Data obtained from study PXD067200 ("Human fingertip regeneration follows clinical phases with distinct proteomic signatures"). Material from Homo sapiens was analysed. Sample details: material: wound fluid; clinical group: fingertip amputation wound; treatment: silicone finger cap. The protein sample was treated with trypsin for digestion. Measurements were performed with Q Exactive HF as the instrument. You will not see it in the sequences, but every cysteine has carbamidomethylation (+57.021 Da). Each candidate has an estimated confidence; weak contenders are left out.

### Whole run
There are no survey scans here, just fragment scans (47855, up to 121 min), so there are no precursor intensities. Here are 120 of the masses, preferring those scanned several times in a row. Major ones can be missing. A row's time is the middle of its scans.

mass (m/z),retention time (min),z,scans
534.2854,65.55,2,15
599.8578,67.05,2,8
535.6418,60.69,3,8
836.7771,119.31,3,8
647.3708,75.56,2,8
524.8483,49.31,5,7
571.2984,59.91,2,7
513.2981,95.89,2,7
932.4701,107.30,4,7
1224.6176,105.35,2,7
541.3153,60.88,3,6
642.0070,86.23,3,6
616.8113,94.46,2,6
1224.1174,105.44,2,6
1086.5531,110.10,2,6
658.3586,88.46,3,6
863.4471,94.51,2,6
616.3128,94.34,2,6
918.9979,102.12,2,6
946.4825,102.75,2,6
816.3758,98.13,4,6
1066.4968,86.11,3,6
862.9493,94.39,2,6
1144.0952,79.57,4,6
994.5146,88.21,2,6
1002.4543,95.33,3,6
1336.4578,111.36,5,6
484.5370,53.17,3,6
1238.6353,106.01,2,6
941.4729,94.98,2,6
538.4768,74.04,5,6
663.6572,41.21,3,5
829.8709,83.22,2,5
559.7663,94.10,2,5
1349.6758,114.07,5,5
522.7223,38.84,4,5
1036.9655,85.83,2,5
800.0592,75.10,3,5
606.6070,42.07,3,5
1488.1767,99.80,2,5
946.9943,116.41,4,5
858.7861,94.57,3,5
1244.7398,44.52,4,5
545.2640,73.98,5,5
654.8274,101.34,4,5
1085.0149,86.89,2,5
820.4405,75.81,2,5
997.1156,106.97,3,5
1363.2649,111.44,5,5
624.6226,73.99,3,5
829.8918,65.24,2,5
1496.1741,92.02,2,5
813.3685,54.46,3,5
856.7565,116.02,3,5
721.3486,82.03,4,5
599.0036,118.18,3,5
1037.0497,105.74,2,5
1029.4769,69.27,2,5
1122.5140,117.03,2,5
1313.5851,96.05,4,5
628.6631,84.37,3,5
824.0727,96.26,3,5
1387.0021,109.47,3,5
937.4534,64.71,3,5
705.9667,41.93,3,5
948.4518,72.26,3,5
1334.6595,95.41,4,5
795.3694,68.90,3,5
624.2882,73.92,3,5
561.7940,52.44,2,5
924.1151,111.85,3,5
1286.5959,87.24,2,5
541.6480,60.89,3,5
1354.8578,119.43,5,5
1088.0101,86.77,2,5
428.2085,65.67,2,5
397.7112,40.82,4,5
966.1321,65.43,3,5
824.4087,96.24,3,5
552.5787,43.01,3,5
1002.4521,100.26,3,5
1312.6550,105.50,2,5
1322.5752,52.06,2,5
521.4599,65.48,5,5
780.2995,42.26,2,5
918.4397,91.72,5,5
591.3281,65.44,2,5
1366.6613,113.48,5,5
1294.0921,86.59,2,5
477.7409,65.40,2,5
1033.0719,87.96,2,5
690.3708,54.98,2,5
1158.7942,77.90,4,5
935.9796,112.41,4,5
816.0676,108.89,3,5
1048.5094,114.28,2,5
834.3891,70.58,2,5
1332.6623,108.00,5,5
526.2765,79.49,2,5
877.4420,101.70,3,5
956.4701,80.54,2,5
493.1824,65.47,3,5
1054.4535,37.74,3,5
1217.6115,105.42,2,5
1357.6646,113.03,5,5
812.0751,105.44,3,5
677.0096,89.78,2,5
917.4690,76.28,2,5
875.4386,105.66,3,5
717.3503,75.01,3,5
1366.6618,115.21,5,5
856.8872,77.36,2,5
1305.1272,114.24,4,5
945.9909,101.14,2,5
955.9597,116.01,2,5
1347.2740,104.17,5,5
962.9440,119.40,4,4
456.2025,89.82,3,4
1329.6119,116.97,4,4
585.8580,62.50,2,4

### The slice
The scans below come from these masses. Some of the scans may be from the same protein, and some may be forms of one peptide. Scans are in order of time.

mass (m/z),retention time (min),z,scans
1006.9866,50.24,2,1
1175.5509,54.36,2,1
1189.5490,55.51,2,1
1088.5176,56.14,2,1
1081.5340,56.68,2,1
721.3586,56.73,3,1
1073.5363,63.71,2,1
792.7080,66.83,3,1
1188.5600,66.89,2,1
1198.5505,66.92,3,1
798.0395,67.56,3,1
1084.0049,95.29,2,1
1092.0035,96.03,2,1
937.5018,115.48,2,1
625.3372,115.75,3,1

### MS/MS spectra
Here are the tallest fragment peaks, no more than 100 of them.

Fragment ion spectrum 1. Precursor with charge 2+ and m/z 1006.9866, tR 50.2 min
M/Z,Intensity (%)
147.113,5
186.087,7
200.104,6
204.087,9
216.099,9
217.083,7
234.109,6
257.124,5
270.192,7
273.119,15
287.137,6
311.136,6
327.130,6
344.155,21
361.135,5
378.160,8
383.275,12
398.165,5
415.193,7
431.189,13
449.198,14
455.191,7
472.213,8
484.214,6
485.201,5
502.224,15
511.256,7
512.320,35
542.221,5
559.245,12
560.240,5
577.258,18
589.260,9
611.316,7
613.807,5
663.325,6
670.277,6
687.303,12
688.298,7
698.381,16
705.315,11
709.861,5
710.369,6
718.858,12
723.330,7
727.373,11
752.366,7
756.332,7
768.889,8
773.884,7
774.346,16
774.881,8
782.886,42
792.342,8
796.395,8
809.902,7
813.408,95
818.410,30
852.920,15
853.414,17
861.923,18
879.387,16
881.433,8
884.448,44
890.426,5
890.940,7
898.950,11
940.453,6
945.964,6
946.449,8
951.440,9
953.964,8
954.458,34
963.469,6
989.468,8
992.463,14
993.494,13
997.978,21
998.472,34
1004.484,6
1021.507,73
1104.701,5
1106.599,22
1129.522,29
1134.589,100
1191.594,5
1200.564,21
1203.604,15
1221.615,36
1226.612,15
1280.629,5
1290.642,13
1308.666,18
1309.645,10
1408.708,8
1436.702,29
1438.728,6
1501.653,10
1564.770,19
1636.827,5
What it could be:
  RLLEGEDAHLSSQQASGQS 99%
Peaks accounted for: 234.109 -> y2 +QS, 378.160 -> y4 +SG, 449.198 -> y5 +A, 577.258 -> y6 +Q, 705.315 -> y7 +Q, 792.342 -> y8 +S, 879.387 -> y9 +S, 992.463 -> y10 +L, 1129.522 -> y11 +H, 1200.564 -> y12 +A, 1501.653 -> y15 +GED, 270.192 -> b2 +RL, 383.275 -> b3 +L, 512.320 -> b4 +E, 698.381 -> b6 +GE, 813.408 -> b7 +D, 884.448 -> b8 +A, 1021.507 -> b9 +H, 511.256 -> b9^2, 1134.589 -> b10 +L, 1221.615 -> b11 +S, 611.316 -> b11^2, 1308.666 -> b12 +S, 1436.702 -> b13 +Q, 718.858 -> b13^2, 1564.770 -> b14 +Q, 782.886 -> b14^2, 818.410 -> b15^2 +A, 861.923 -> b16^2 +S, 890.426 -> b17^2 +G, 954.458 -> b18^2 +Q, 216.099 -> y2-H2O, 217.083 -> y2-NH3, 273.119 -> y3-H2O, 361.135 -> y4-NH3, 431.189 -> y5-H2O, 559.245 -> y6-H2O, 687.303 -> y7-H2O, 688.298 -> y7-NH3, 774.346 -> y8-H2O, 1004.484 -> b9-NH3, 1203.604 -> b11-H2O, 1290.642 -> b12-H2O, 709.861 -> b13-H2O^2, 773.884 -> b14-H2O^2, 809.902 -> b15-NH3^2, 852.920 -> b16-H2O^2, 853.414 -> b16-NH3^2, 881.433 -> b17-H2O^2, 1106.599 -> a10, 1408.708 -> a13, 997.978 -> precursor-H2O^2, 998.472 -> precursor-NH3^2, 186.087 -> GQ internal, 200.104 -> QA internal, 257.124 -> QQ internal, 287.137 -> QAS internal, 344.155 -> SQQ internal, 415.193 -> SQQA internal, 710.369 -> b13-H2O^2+i

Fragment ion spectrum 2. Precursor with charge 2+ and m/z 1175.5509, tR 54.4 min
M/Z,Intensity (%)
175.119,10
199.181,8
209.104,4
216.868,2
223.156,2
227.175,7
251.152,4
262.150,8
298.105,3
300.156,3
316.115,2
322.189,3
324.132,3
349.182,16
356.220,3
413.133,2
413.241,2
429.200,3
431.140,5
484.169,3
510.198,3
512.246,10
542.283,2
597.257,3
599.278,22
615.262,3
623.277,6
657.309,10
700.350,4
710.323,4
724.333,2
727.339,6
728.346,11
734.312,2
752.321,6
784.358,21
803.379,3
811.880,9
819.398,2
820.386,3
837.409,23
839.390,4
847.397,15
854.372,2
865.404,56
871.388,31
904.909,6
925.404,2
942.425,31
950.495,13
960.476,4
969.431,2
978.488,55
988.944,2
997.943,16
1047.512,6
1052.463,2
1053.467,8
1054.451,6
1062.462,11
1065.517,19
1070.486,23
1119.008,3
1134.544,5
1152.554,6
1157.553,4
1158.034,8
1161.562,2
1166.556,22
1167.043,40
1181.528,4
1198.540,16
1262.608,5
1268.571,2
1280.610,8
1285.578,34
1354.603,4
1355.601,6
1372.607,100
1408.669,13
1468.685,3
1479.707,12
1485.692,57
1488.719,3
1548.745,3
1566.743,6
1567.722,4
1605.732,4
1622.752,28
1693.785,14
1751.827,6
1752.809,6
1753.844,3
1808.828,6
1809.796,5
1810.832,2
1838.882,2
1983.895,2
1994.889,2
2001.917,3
What it could be:
  LLEGEDAHLSSQQASGQSYSSR 99%
Peaks accounted for: 175.119 -> y1 +R, 262.150 -> y2 +S, 349.182 -> y3 +S, 512.246 -> y4 +Y, 599.278 -> y5 +S, 727.339 -> y6 +Q, 784.358 -> y7 +G, 871.388 -> y8 +S, 942.425 -> y9 +A, 1070.486 -> y10 +Q, 1198.540 -> y11 +Q, 1285.578 -> y12 +S, 1372.607 -> y13 +S, 1485.692 -> y14 +L, 1622.752 -> y15 +H, 811.880 -> y15^2, 1693.785 -> y16 +A, 847.397 -> y16^2, 1808.828 -> y17 +D, 904.909 -> y17^2, 969.431 -> y18^2 +E, 1994.889 -> y19 +G, 997.943 -> y19^2, 1062.462 -> y20^2 +E, 1119.008 -> y21^2 +L, 227.175 -> b2 +LL, 356.220 -> b3 +E, 413.241 -> b4 +G, 542.283 -> b5 +E, 657.309 -> b6 +D, 728.346 -> b7 +A, 865.404 -> b8 +H, 978.488 -> b9 +L, 1065.517 -> b10 +S, 1152.554 -> b11 +S, 1280.610 -> b12 +Q, 1408.669 -> b13 +Q, 1479.707 -> b14 +A, 1566.743 -> b15 +S, 1751.827 -> b17 +GQ, 2001.917 -> b19 +SY, 854.372 -> y8-NH3, 925.404 -> y9-NH3, 1053.467 -> y10-NH3, 1181.528 -> y11-NH3, 1354.603 -> y13-H2O, 988.944 -> y19-H2O^2, 960.476 -> b9-H2O, 1047.512 -> b10-H2O, 1134.544 -> b11-H2O, 1262.608 -> b12-H2O, 803.379 -> b16-H2O^2, 1983.895 -> b19-H2O, 199.181 -> a2, 700.350 -> a7, 837.409 -> a8, 950.495 -> a9, 1167.043 -> precursor-NH3^2, 209.104 -> AH internal, 223.156 -> HL-CO internal, 251.152 -> HL internal, 298.105 -> EGE-H2O internal, 300.156 -> LEG internal, 316.115 -> EGE internal, 322.189 -> AHL internal, 324.132 -> DAH internal, 429.200 -> LEGE internal, 431.140 -> EGED internal, 1355.601 -> y13-H2O+i

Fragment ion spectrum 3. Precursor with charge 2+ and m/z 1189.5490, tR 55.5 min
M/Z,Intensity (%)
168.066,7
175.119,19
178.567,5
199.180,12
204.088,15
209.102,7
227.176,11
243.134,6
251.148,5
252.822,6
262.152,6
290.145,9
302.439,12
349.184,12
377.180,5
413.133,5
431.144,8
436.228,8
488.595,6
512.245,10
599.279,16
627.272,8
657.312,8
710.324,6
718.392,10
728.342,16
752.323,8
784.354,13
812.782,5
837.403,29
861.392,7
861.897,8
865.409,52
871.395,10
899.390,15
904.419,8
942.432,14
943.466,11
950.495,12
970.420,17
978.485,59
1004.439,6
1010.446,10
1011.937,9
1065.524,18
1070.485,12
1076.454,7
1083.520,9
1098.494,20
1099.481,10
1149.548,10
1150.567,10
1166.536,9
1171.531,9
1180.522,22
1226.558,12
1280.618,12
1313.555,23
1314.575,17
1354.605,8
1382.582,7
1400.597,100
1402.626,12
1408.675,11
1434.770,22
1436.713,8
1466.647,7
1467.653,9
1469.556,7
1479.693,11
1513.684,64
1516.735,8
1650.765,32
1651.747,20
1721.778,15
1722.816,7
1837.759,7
Relative to scan 2, the neutral mass is about 28.00 Da heavier. Recurring here: scan 2's b13, b14, y1, y2, y3, y4, y5 and y7. Shifted by that mass: scan 2's y8 to 899.390, y9 to 970.420, y10 to 1098.494, y11 to 1226.558, y12 to 1313.555.
What it could be:
  LLEGEDAHLSSQQAS(fo)GQSYSSR 85%
  another sequence or form 15%
Peaks accounted for: 175.119 -> y1 +R, 262.152 -> y2 +S, 349.184 -> y3 +S, 512.245 -> y4 +Y, 599.279 -> y5 +S, 784.354 -> y7 +GQ, 899.390 -> y8 +S(fo), 970.420 -> y9 +A, 1098.494 -> y10 +Q, 1226.558 -> y11 +Q, 1313.555 -> y12 +S, 1400.597 -> y13 +S, 1513.684 -> y14 +L, 1650.765 -> y15 +H, 1721.778 -> y16 +A, 861.392 -> y16^2, 1011.937 -> y19^2 +GED, 1076.454 -> y20^2 +E, 227.176 -> b2 +LL, 657.312 -> b6, 728.342 -> b7 +A, 865.409 -> b8 +H, 978.485 -> b9 +L, 1065.524 -> b10 +S, 1280.618 -> b12 +SQ, 1408.675 -> b13 +Q, 1479.693 -> b14 +A, 1651.747 -> b16 +S(fo)G, 1382.582 -> y13-H2O, 710.324 -> b7-H2O, 199.180 -> a2, 950.495 -> a9, 1180.522 -> precursor-H2O^2, 209.102 -> AH internal, 243.134 -> LE internal, 251.148 -> HL internal, 431.144 -> EGED internal, 861.897 -> y16^2+i

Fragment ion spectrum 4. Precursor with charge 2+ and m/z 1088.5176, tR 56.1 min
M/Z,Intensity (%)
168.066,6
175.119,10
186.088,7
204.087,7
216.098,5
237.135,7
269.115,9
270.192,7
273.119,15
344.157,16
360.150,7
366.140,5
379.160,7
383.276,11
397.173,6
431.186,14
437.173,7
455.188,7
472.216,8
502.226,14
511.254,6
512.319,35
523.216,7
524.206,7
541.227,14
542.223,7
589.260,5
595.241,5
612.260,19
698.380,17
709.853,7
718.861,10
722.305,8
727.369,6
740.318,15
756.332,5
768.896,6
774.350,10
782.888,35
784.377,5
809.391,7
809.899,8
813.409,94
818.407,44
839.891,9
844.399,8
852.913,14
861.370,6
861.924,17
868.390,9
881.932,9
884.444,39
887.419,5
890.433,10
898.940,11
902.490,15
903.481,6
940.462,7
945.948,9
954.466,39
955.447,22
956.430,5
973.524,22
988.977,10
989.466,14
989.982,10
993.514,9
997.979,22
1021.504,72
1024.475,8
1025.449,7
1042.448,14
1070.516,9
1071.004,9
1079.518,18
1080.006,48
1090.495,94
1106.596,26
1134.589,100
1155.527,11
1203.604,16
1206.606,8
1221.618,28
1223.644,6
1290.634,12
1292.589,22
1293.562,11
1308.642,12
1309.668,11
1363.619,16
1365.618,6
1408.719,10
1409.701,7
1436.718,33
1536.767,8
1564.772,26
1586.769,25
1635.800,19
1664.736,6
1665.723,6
Against scan 1, this peptide measures about 163.06 Da heavier. Shared peaks include that scan's b13, b13^2, b14, b14^2, b15^2, b16^2, b17^2 and b18^2. Moved by the same mass: that scan's y2 to 397.173 (y3 here), y4 to 541.227 (y5 here), y5 to 612.260 (y6 here), y6 to 740.318 (y7 here), y7 to 868.390 (y8 here).
What it could be:
  RLLEGEDAHLSSQQASGQSY 99%
Peaks accounted for: 269.115 -> y2 +SY, 397.173 -> y3 +Q, 541.227 -> y5 +SG, 612.260 -> y6 +A, 740.318 -> y7 +Q, 868.390 -> y8 +Q, 1042.448 -> y10 +SS, 1155.527 -> y11 +L, 1292.589 -> y12 +H, 1363.619 -> y13 +A, 1664.736 -> y16 +GED, 270.192 -> b2 +RL, 383.276 -> b3 +L, 512.319 -> b4 +E, 698.380 -> b6 +GE, 813.409 -> b7 +D, 884.444 -> b8 +A, 1021.504 -> b9 +H, 1134.589 -> b10 +L, 1221.618 -> b11 +S, 1308.642 -> b12 +S, 1436.718 -> b13 +Q, 718.861 -> b13^2, 1564.772 -> b14 +Q, 782.888 -> b14^2, 1635.800 -> b15 +A, 818.407 -> b15^2, 861.924 -> b16^2 +S, 890.433 -> b17^2 +G, 954.466 -> b18^2 +Q, 997.979 -> b19^2 +S, 379.160 -> y3-H2O, 437.173 -> y4-NH3, 523.216 -> y5-H2O, 524.206 -> y5-NH3, 595.241 -> y6-NH3, 722.305 -> y7-H2O, 1203.604 -> b11-H2O, 1290.634 -> b12-H2O, 709.853 -> b13-H2O^2, 809.391 -> b15-H2O^2, 809.899 -> b15-NH3^2, 852.913 -> b16-H2O^2, 881.932 -> b17-NH3^2, 945.948 -> b18-NH3^2, 988.977 -> b19-H2O^2, 989.466 -> b19-NH3^2, 993.514 -> a9, 1106.596 -> a10, 1408.719 -> a13, 1536.767 -> a14, 1079.518 -> precursor-H2O^2, 1080.006 -> precursor-NH3^2, 186.088 -> GQ internal, 216.098 -> SQ internal, 273.119 -> SGQ internal, 344.157 -> SQQ internal, 360.150 -> SGQS internal, 431.186 -> SSQQ internal

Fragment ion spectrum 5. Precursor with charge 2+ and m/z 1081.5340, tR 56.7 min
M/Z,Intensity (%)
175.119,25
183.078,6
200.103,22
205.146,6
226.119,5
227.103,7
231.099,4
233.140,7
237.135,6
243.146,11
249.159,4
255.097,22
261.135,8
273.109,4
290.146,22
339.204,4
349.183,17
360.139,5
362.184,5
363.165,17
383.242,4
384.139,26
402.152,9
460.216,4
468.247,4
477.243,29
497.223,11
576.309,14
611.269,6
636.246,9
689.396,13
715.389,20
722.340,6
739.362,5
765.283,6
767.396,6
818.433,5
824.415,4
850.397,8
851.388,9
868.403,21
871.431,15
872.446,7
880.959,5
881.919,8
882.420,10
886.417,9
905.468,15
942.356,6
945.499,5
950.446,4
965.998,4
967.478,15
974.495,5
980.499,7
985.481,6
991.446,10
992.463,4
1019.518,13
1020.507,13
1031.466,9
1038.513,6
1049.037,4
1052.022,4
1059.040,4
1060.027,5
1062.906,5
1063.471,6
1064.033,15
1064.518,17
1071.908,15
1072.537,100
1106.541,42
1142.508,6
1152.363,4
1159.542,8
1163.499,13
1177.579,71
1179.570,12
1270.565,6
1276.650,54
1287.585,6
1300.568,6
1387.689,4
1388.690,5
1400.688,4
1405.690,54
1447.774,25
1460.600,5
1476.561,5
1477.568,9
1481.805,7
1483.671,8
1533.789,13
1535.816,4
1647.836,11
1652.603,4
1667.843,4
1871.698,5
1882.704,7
What it could be:
  (ac)-TEELNKEVASNSELVQSSR 85%
  another sequence or form 15%
Peaks accounted for: 175.119 -> y1 +R, 349.183 -> y3 +SS, 477.243 -> y4 +Q, 576.309 -> y5 +V, 689.396 -> y6 +L, 818.433 -> y7 +E, 905.468 -> y8 +S, 1019.518 -> y9 +N, 1106.541 -> y10 +S, 1177.579 -> y11 +A, 1276.650 -> y12 +V, 1405.690 -> y13 +E, 1533.789 -> y14 +K, 767.396 -> y14^2, 1647.836 -> y15 +N, 824.415 -> y15^2, 880.959 -> y16^2 +L, 273.109 -> b2 +(ac)-TE, 402.152 -> b3 +E, 886.417 -> b7, 985.481 -> b8 +V, 460.216 -> y4-NH3, 1387.689 -> y13-H2O, 872.446 -> y16-NH3^2, 255.097 -> b2-H2O, 384.139 -> b3-H2O, 497.223 -> b4-H2O, 611.269 -> b5-H2O, 739.362 -> b6-H2O, 868.403 -> b7-H2O, 967.478 -> b8-H2O, 1038.513 -> b9-H2O, 1072.537 -> precursor-H2O^2, 243.146 -> NK internal, 1388.690 -> y13-H2O+i

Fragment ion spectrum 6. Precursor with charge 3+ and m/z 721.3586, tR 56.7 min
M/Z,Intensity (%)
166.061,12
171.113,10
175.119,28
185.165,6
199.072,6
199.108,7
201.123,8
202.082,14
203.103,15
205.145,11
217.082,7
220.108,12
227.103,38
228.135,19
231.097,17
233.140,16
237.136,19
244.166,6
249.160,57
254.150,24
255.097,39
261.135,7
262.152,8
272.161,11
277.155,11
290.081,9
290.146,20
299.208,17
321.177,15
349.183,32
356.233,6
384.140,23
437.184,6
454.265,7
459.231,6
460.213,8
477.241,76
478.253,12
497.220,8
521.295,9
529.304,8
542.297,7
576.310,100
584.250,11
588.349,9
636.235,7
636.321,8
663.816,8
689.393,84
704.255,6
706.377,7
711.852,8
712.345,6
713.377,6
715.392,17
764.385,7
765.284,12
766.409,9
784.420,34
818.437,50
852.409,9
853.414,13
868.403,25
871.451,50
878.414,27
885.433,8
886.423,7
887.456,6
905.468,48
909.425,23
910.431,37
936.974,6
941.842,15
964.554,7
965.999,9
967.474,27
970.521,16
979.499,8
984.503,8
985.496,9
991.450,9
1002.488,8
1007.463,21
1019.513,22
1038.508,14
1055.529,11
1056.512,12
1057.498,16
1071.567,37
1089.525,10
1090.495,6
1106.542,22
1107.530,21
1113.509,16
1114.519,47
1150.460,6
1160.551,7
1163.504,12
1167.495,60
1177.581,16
What it could be:
  (ac)-TEELNKEVASNSELVQSSR 40%
  TEELNK(ac)EVASNSELVQSSR 30%
  another sequence or form 30%
Positional isomers that this scan does not fully resolve.
Peaks accounted for (top candidate): 175.119 -> y1 +R, 262.152 -> y2 +S, 349.183 -> y3 +S, 477.241 -> y4 +Q, 576.310 -> y5 +V, 689.393 -> y6 +L, 818.437 -> y7 +E, 905.468 -> y8 +S, 1019.513 -> y9 +N, 1106.542 -> y10 +S, 1177.581 -> y11 +A, 886.423 -> b7, 1056.512 -> b9 +VA, 459.231 -> y4-H2O, 460.213 -> y4-NH3, 887.456 -> y8-H2O, 1002.488 -> y9-NH3, 1089.525 -> y10-NH3, 1160.551 -> y11-NH3, 936.974 -> y17-NH3^2, 255.097 -> b2-H2O, 384.140 -> b3-H2O, 497.220 -> b4-H2O, 868.403 -> b7-H2O, 967.474 -> b8-H2O, 1038.508 -> b9-H2O, 663.816 -> b12-H2O^2

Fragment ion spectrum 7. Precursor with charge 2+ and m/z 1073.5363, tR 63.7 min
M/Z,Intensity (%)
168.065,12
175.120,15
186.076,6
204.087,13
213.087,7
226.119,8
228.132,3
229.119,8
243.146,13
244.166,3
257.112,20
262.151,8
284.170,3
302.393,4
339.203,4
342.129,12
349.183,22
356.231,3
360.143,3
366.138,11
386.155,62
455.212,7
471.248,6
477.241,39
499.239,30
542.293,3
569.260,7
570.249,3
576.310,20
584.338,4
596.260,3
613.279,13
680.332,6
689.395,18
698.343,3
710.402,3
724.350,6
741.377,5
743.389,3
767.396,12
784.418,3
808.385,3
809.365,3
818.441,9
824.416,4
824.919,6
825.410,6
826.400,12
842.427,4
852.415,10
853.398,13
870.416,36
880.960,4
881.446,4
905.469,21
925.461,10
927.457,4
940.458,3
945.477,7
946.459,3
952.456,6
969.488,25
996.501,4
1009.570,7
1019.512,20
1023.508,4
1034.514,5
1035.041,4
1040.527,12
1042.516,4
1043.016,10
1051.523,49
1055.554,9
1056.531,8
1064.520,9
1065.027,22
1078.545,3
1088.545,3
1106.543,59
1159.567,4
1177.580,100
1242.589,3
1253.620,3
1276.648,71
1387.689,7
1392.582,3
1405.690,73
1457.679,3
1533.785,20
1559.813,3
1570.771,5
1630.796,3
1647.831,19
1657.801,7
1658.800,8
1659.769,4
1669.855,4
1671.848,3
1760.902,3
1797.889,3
Against scan 5, this peptide measures about 16.00 Da lighter. The peaks in common include that scan's y11, y12, y13, y14, y14^2, y15, y15^2 and y16^2. Moved by the same mass: that scan's b2 to 257.112, b3 to 386.155, b7 to 870.416, b8 to 969.488.
What it could be:
  (+26)-TEELNKEVASNSELVQSSR 85%
  another sequence or form 15%
Peaks accounted for: 175.120 -> y1 +R, 262.151 -> y2 +S, 349.183 -> y3 +S, 477.241 -> y4 +Q, 576.310 -> y5 +V, 689.395 -> y6 +L, 818.441 -> y7 +E, 905.469 -> y8 +S, 1019.512 -> y9 +N, 1106.543 -> y10 +S, 1177.580 -> y11 +A, 1276.648 -> y12 +V, 1405.690 -> y13 +E, 1533.785 -> y14 +K, 767.396 -> y14^2, 1647.831 -> y15 +N, 824.416 -> y15^2, 1760.902 -> y16 +L, 880.960 -> y16^2, 945.477 -> y17^2 +E, 257.112 -> b2 +(+26)-TE, 386.155 -> b3 +E, 499.239 -> b4 +L, 613.279 -> b5 +N, 741.377 -> b6 +K, 870.416 -> b7 +E, 969.488 -> b8 +V, 1040.527 -> b9 +A, 1457.679 -> b13, 1570.771 -> b14 +L, 1797.889 -> b16 +VQ, 1159.567 -> y11-H2O, 1387.689 -> y13-H2O, 1630.796 -> y15-NH3, 596.260 -> b5-NH3, 724.350 -> b6-NH3, 852.415 -> b7-H2O, 853.398 -> b7-NH3, 952.456 -> b8-NH3, 229.119 -> a2, 471.248 -> a4, 842.427 -> a7, 1064.520 -> precursor-H2O^2, 1065.027 -> precursor-NH3^2, 228.132 -> LN internal, 243.146 -> NK internal, 356.231 -> LNK internal, 824.919 -> y15^2+i

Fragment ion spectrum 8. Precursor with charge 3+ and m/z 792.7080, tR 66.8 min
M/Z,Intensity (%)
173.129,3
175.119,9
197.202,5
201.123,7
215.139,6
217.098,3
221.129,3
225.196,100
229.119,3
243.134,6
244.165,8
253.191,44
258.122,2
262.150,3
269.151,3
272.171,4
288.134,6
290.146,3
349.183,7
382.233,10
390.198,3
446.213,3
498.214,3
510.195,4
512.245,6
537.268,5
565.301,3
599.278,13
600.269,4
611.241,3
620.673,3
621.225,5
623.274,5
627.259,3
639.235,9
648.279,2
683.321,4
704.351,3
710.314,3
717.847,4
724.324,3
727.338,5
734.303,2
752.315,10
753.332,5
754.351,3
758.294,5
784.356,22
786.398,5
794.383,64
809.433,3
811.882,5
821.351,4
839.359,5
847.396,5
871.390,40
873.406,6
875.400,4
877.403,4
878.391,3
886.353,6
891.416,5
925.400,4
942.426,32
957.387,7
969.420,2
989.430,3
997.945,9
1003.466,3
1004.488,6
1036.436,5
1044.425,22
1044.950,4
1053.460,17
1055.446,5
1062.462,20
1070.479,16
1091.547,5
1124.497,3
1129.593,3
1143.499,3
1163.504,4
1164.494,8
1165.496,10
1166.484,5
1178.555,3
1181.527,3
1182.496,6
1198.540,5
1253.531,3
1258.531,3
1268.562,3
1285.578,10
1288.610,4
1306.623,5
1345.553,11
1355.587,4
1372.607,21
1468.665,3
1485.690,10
Against scan 2, this peptide measures about 26.01 Da heavier. The peaks in common include scan 2's y12, y13, y14, y15^2, y16^2, y18^2, y19^2 and y20^2. Moved by the same mass: scan 2's b2 to 253.191, b3 to 382.233, b6 to 683.321, b7 to 754.351, b8 to 891.416.
What it could be:
  (+26)-LLEGEDAHLSSQQASGQSYSSR 85%
  another sequence or form 15%
Peaks accounted for: 175.119 -> y1 +R, 262.150 -> y2 +S, 349.183 -> y3 +S, 512.245 -> y4 +Y, 599.278 -> y5 +S, 727.338 -> y6 +Q, 784.356 -> y7 +G, 871.390 -> y8 +S, 942.426 -> y9 +A, 1070.479 -> y10 +Q, 1198.540 -> y11 +Q, 1285.578 -> y12 +S, 1372.607 -> y13 +S, 1485.690 -> y14 +L, 811.882 -> y15^2 +H, 847.396 -> y16^2 +A, 969.420 -> y18^2 +ED, 997.945 -> y19^2 +G, 1062.462 -> y20^2 +E, 253.191 -> b2 +(+26)-LL, 382.233 -> b3 +E, 683.321 -> b6 +GED, 754.351 -> b7 +A, 891.416 -> b8 +H, 446.213 -> b8^2, 1091.547 -> b10 +LS, 1178.555 -> b11 +S, 1306.623 -> b12 +Q, 717.847 -> b13^2 +Q, 710.314 -> y6-NH3, 925.400 -> y9-NH3, 1053.460 -> y10-NH3, 1181.527 -> y11-NH3, 1268.562 -> y12-NH3, 1355.587 -> y13-NH3, 1468.665 -> y14-NH3, 989.430 -> y19-NH3^2, 873.406 -> b8-H2O, 537.268 -> b10-H2O^2, 1288.610 -> b12-H2O, 225.196 -> a2, 173.129 -> LS-CO internal, 201.123 -> LS internal, 215.139 -> LE-CO internal, 243.134 -> LE internal

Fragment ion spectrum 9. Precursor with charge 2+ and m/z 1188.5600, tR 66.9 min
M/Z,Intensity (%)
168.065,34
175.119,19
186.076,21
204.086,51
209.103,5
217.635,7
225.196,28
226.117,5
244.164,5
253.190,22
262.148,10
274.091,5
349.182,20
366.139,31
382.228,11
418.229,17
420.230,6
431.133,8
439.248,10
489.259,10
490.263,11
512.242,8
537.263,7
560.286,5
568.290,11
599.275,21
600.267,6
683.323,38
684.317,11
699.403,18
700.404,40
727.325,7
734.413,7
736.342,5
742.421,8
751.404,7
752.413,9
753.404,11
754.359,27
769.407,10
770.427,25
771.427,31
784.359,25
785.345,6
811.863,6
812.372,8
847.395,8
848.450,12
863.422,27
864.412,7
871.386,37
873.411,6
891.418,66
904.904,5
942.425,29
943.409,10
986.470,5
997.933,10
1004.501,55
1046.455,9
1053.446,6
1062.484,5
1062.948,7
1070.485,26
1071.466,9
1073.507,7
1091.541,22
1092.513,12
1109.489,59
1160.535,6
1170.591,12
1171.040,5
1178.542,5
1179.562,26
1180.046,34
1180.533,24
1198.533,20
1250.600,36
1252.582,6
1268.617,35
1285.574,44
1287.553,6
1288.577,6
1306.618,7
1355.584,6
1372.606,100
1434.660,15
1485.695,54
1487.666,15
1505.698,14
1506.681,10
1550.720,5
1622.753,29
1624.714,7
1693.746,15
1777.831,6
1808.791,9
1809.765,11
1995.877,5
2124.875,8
Same neutral mass as scan 8, at another charge and at about the same time. Shared peaks include scan 8's y10, y11, y12, y13, y14, y16^2, y19^2 and y20^2.
What it could be:
  (+26)-LLEGEDAHLSSQQASGQSYSSR 85%
  another sequence or form 15%
Peaks accounted for: 175.119 -> y1 +R, 262.148 -> y2 +S, 349.182 -> y3 +S, 512.242 -> y4 +Y, 599.275 -> y5 +S, 727.325 -> y6 +Q, 784.359 -> y7 +G, 871.386 -> y8 +S, 942.425 -> y9 +A, 1070.485 -> y10 +Q, 1198.533 -> y11 +Q, 1285.574 -> y12 +S, 1372.606 -> y13 +S, 1485.695 -> y14 +L, 1622.753 -> y15 +H, 847.395 -> y16^2 +A, 1808.791 -> y17 +D, 904.904 -> y17^2, 997.933 -> y19^2 +GE, 1062.484 -> y20^2 +E, 253.190 -> b2 +(+26)-LL, 382.228 -> b3 +E, 439.248 -> b4 +G, 568.290 -> b5 +E, 683.323 -> b6 +D, 754.359 -> b7 +A, 891.418 -> b8 +H, 1004.501 -> b9 +L, 1091.541 -> b10 +S, 1306.618 -> b12 +SQ, 1434.660 -> b13 +Q, 1505.698 -> b14 +A, 1777.831 -> b17 +SGQ, 1053.446 -> y10-NH3, 1180.533 -> y11-H2O, 1355.584 -> y13-NH3, 736.342 -> b7-H2O, 873.411 -> b8-H2O, 1073.507 -> b10-H2O, 1160.535 -> b11-H2O, 1092.513 -> b21-H2O^2, 225.196 -> a2, 863.422 -> a8, 1179.562 -> precursor-H2O^2, 1180.046 -> precursor-NH3^2, 209.103 -> AH internal

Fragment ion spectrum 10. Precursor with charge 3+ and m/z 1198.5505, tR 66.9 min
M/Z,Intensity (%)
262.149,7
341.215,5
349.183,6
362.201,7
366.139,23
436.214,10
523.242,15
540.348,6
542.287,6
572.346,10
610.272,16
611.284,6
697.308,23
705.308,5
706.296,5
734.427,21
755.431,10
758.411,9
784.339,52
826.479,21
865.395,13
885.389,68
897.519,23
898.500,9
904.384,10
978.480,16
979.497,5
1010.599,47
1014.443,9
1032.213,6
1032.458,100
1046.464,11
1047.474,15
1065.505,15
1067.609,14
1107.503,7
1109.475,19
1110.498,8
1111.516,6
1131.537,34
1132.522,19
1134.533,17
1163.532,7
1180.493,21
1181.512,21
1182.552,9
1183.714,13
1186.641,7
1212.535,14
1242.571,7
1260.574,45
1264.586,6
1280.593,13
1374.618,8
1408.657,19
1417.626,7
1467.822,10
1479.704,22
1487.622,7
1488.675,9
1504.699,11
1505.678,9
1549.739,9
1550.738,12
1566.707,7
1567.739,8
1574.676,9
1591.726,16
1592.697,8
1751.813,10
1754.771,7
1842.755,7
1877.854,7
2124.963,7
What it could be:
  LLEGEDAHLSSQQASGQSYSSREVFTSSSSSSSR picked at isotope +2 85%
  LLEGEDAHLSSQQASGQ(deam)SYSSREVFTSSSSSSSR picked at isotope +1 15%
The 1 Da shift has two readings: isotope or deamidation.
Peaks accounted for (top candidate): 262.149 -> y2 +SR, 349.183 -> y3 +S, 436.214 -> y4 +S, 523.242 -> y5 +S, 610.272 -> y6 +S, 697.308 -> y7 +S, 784.339 -> y8 +S, 885.389 -> y9 +T, 1032.458 -> y10 +F, 1131.537 -> y11 +V, 1260.574 -> y12 +E, 542.287 -> b5, 865.395 -> b8 +DAH, 978.480 -> b9 +L, 1065.505 -> b10 +S, 1280.593 -> b12 +SQ, 1408.657 -> b13 +Q, 1479.704 -> b14 +A, 1751.813 -> b17 +SGQ, 1014.443 -> y10-H2O, 1242.571 -> y12-H2O, 1134.533 -> b11-H2O, 1549.739 -> b15-NH3, 1550.738 -> b15-NH3+i

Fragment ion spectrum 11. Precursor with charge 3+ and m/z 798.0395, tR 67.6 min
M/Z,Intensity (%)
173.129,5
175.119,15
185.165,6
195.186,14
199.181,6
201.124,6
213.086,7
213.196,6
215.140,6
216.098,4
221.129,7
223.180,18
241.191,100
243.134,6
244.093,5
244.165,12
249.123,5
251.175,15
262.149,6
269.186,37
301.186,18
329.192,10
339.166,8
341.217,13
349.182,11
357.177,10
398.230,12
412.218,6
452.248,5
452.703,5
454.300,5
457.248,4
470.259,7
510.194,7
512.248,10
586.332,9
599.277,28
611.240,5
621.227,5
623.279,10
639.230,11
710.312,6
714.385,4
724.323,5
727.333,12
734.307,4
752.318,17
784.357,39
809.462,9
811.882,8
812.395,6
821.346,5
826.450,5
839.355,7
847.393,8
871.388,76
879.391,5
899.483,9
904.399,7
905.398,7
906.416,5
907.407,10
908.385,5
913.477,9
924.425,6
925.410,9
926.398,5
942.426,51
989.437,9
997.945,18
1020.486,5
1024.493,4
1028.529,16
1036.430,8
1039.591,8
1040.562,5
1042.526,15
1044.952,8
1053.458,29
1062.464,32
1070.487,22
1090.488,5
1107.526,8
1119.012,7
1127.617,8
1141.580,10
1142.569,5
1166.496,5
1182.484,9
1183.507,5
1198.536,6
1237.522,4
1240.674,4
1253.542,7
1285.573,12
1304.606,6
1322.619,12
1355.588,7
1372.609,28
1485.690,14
Relative to scan 2, this peptide measures about 42.01 Da heavier. The peaks in common include that scan's y12, y13, y14, y15^2, y16^2, y19^2, y20^2 and y21^2. Shifted by that mass: that scan's b2 to 269.186, b3 to 398.230, b8 to 907.407, b9 to 1020.486, b10 to 1107.526.
What it could be:
  (ac)-LLEGEDAHLSSQQASGQSYSSR 75%
  another sequence or form 25%
Peaks accounted for: 175.119 -> y1 +R, 262.149 -> y2 +S, 349.182 -> y3 +S, 512.248 -> y4 +Y, 599.277 -> y5 +S, 727.333 -> y6 +Q, 784.357 -> y7 +G, 871.388 -> y8 +S, 942.426 -> y9 +A, 1070.487 -> y10 +Q, 1198.536 -> y11 +Q, 1285.573 -> y12 +S, 1372.609 -> y13 +S, 1485.690 -> y14 +L, 811.882 -> y15^2 +H, 847.393 -> y16^2 +A, 997.945 -> y19^2 +GED, 1062.464 -> y20^2 +E, 1119.012 -> y21^2 +L, 269.186 -> b2 +(ac)-LL, 398.230 -> b3 +E, 907.407 -> b8, 1020.486 -> b9 +L, 1107.526 -> b10 +S, 1322.619 -> b12 +SQ, 710.312 -> y6-NH3, 924.425 -> y9-H2O, 925.410 -> y9-NH3, 1053.458 -> y10-NH3, 1355.588 -> y13-NH3, 989.437 -> y19-NH3^2, 251.175 -> b2-H2O, 1304.606 -> b12-H2O, 241.191 -> a2, 173.129 -> LS-CO internal, 201.124 -> LS internal, 215.140 -> LE-CO internal, 216.098 -> SQ internal, 243.134 -> LE internal

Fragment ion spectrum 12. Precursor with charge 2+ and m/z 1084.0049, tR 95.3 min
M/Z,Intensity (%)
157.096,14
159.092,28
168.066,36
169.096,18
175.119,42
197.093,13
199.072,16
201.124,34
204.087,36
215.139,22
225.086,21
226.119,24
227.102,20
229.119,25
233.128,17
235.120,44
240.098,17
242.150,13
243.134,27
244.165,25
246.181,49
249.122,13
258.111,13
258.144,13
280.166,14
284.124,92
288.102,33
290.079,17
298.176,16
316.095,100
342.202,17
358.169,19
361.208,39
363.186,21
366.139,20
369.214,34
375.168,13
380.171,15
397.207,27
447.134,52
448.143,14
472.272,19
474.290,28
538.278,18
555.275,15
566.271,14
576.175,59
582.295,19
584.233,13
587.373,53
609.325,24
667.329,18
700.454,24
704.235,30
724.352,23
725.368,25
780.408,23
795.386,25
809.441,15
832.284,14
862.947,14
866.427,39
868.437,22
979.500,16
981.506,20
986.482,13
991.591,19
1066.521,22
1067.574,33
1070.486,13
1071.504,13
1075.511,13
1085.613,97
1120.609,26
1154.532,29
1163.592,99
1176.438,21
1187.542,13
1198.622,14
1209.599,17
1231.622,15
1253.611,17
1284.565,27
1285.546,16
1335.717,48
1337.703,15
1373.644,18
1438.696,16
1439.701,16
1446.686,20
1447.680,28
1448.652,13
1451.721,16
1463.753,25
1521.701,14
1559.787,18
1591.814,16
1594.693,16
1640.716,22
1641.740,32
What it could be:
  (+26)-CEMEQQSQEYQILLDVK 90%
Peaks accounted for: 246.181 -> y2 +VK, 361.208 -> y3 +D, 474.290 -> y4 +L, 587.373 -> y5 +L, 700.454 -> y6 +I, 991.591 -> y8 +YQ, 1120.609 -> y9 +E, 1335.717 -> y11 +SQ, 1463.753 -> y12 +Q, 1591.814 -> y13 +Q, 316.095 -> b2 +(+26)-CE, 447.134 -> b3 +M, 576.175 -> b4 +E, 704.235 -> b5 +Q, 832.284 -> b6 +Q, 1176.438 -> b9 +SQE, 288.102 -> a2, 1075.511 -> precursor-NH3^2, 342.202 -> LLD internal

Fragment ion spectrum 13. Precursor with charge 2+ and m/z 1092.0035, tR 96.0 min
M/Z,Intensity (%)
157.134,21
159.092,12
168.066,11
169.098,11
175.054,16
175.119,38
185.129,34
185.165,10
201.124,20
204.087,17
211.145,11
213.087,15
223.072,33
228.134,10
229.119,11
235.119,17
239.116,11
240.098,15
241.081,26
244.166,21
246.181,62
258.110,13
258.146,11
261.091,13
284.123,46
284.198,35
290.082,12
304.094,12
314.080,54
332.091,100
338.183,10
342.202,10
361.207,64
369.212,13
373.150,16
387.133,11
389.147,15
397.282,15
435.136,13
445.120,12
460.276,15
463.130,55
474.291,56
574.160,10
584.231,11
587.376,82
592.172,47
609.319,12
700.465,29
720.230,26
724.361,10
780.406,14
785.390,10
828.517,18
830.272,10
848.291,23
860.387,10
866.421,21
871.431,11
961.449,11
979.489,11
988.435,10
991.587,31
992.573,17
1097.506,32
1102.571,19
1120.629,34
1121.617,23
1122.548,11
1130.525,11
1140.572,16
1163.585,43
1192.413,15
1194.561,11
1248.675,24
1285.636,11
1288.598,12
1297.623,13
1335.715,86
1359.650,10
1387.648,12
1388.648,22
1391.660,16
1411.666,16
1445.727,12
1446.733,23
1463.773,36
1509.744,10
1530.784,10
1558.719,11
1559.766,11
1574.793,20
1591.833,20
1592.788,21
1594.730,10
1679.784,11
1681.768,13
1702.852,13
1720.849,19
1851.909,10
Compared with scan 12, the neutral mass is about 16.00 Da heavier. The peaks in common include scan 12's y4, y5, y6, y8, y9, y11, y12 and y13. Shifted by that mass: that scan's b2 to 332.091, b3 to 463.130, b4 to 592.172, b5 to 720.230, b6 to 848.291.
What it could be:
  (ac)-CEMEQQSQEYQILLDVK 80%
  another sequence or form 20%
Peaks accounted for: 246.181 -> y2 +VK, 361.207 -> y3 +D, 474.291 -> y4 +L, 587.376 -> y5 +L, 700.465 -> y6 +I, 828.517 -> y7 +Q, 991.587 -> y8 +Y, 1120.629 -> y9 +E, 1248.675 -> y10 +Q, 1335.715 -> y11 +S, 1463.773 -> y12 +Q, 1591.833 -> y13 +Q, 1851.909 -> y15 +ME, 332.091 -> b2 +(ac)-CE, 463.130 -> b3 +M, 592.172 -> b4 +E, 720.230 -> b5 +Q, 848.291 -> b6 +Q, 1192.413 -> b9 +SQE, 1446.733 -> y12-NH3, 1574.793 -> y13-NH3, 1702.852 -> y14-H2O, 314.080 -> b2-H2O, 445.120 -> b3-H2O, 574.160 -> b4-H2O, 830.272 -> b6-H2O, 175.054 -> a1, 304.094 -> a2, 435.136 -> a3, 201.124 -> LD-CO internal, 229.119 -> LD internal, 240.098 -> EQ-H2O internal, 258.110 -> EQ internal, 261.091 -> EM internal, 342.202 -> LLD internal, 389.147 -> MEQ internal

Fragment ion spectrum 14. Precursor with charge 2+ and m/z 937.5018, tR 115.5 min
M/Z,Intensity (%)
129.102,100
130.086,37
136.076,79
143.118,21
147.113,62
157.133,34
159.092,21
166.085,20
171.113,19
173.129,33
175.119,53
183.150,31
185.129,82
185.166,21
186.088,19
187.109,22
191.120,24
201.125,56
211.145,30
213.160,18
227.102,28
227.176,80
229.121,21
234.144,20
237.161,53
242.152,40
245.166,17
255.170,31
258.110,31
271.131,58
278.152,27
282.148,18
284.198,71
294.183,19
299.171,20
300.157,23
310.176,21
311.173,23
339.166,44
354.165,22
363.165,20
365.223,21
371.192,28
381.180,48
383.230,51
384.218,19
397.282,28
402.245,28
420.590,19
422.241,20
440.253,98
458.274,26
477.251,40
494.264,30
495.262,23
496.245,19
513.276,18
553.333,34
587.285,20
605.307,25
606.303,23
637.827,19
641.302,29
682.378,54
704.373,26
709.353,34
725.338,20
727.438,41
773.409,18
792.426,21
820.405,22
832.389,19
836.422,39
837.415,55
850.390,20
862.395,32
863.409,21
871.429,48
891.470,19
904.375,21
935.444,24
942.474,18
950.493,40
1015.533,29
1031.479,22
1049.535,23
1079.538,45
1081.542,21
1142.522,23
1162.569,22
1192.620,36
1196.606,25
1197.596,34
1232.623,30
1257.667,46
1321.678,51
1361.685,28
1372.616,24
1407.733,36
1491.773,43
What it could be:
  (ac)-VLQGLEIELQSQLSM(ox)K 85%
  another sequence or form 15%
Peaks accounted for: 147.113 -> y1 +K, 381.180 -> y3 +SM(ox), 494.264 -> y4 +L, 709.353 -> y6 +SQ, 837.415 -> y7 +Q, 950.493 -> y8 +L, 1079.538 -> y9 +E, 1192.620 -> y10 +I, 1321.678 -> y11 +E, 1491.773 -> y13 +GL, 255.170 -> b2 +(ac)-VL, 383.230 -> b3 +Q, 440.253 -> b4 +G, 553.333 -> b5 +L, 682.378 -> b6 +E, 129.102 -> y1-H2O, 130.086 -> y1-NH3, 363.165 -> y3-H2O, 1257.667 -> y11-CH4SO, 237.161 -> b2-H2O, 365.223 -> b3-H2O, 422.241 -> b4-H2O, 227.176 -> a2, 282.148 -> GLE-H2O internal, 299.171 -> LQG internal, 300.157 -> GLE internal, 371.192 -> ELQ internal

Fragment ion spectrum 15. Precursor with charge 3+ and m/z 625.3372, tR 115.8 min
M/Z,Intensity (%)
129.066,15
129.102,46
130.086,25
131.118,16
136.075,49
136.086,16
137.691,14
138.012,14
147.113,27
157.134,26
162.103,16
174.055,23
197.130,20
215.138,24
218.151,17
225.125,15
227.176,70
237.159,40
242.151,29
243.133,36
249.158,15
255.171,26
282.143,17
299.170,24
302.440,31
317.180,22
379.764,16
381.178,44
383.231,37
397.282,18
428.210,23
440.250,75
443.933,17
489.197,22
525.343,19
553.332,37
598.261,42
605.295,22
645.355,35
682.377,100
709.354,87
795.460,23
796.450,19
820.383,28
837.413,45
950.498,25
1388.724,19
The same neutral mass as scan 14, at another charge and at about the same time. Recurring here: that scan's b4, b5, b6, y1, y3, y6, y7 and y8.
What it could be:
  (ac)-VLQGLEIELQSQLSM(ox)K 90%
Peaks accounted for: 147.113 -> y1 +K, 381.178 -> y3 +SM(ox), 709.354 -> y6 +SQL, 837.413 -> y7 +Q, 950.498 -> y8 +L, 255.171 -> b2 +(ac)-VL, 383.231 -> b3 +Q, 440.250 -> b4 +G, 553.332 -> b5 +L, 682.377 -> b6 +E, 795.460 -> b7 +I, 129.102 -> y1-H2O, 130.086 -> y1-NH3, 317.180 -> y3-CH4SO, 605.295 -> y5-NH3, 645.355 -> y6-CH4SO, 820.383 -> y7-NH3, 237.159 -> b2-H2O, 227.176 -> a2, 525.343 -> a5, 215.138 -> LE-CO internal, 225.125 -> LE-H2O internal, 242.151 -> LQ internal, 243.133 -> LE internal, 299.170 -> LQG internal

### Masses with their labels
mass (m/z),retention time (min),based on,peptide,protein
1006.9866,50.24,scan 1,RLLEGEDAHLSSQQASGQS,KRT16 (or a close relative)
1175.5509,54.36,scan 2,LLEGEDAHLSSQQASGQSYSSR,KRT16 (or a close relative)
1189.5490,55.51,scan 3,LLEGEDAHLSSQQAS(fo)GQSYSSR,KRT16 (or a close relative)
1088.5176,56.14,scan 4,RLLEGEDAHLSSQQASGQSY,KRT16 (or a close relative)
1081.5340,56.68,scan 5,(ac)-TEELNKEVASNSELVQSSR,KRT16 (or a close relative)
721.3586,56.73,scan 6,(ac)-TEELNKEVASNSELVQSSR (only a guess),"KRT16 (or a close relative), if the peptide is right"
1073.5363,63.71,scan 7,(+26)-TEELNKEVASNSELVQSSR,KRT16 (or a close relative)
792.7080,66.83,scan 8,(+26)-LLEGEDAHLSSQQASGQSYSSR,KRT16 (or a close relative)
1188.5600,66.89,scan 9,(+26)-LLEGEDAHLSSQQASGQSYSSR,KRT16 (or a close relative)
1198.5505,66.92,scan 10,LLEGEDAHLSSQQASGQSYSSREVFTSSSSSSSR picked at isotope +2,KRT16 (or a close relative)
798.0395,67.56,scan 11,(ac)-LLEGEDAHLSSQQASGQSYSSR (uncertain),"KRT16 (or a close relative), if the peptide is right"
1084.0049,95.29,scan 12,(+26)-CEMEQQSQEYQILLDVK,KRT16 (or a close relative)
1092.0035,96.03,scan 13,(ac)-CEMEQQSQEYQILLDVK (uncertain),"KRT16 (or a close relative), if the peptide is right"
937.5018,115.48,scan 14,(ac)-VLQGLEIELQSQLSM(ox)K,KRT16 (or a close relative)
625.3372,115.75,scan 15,(ac)-VLQGLEIELQSQLSM(ox)K,KRT16 (or a close relative)

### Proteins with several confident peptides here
- Scans 1, 2, 3, 4, 5, 7, 8, 9, 10, 12, 14 and 15: 7 peptides of Keratin, type I cytoskeletal 16 (KRT16, P08779). These scans cover residues 312-330, 339-354, 391-407 and 419-453 of its 473 residues. Scans 6, 11 and 13 may belong here too.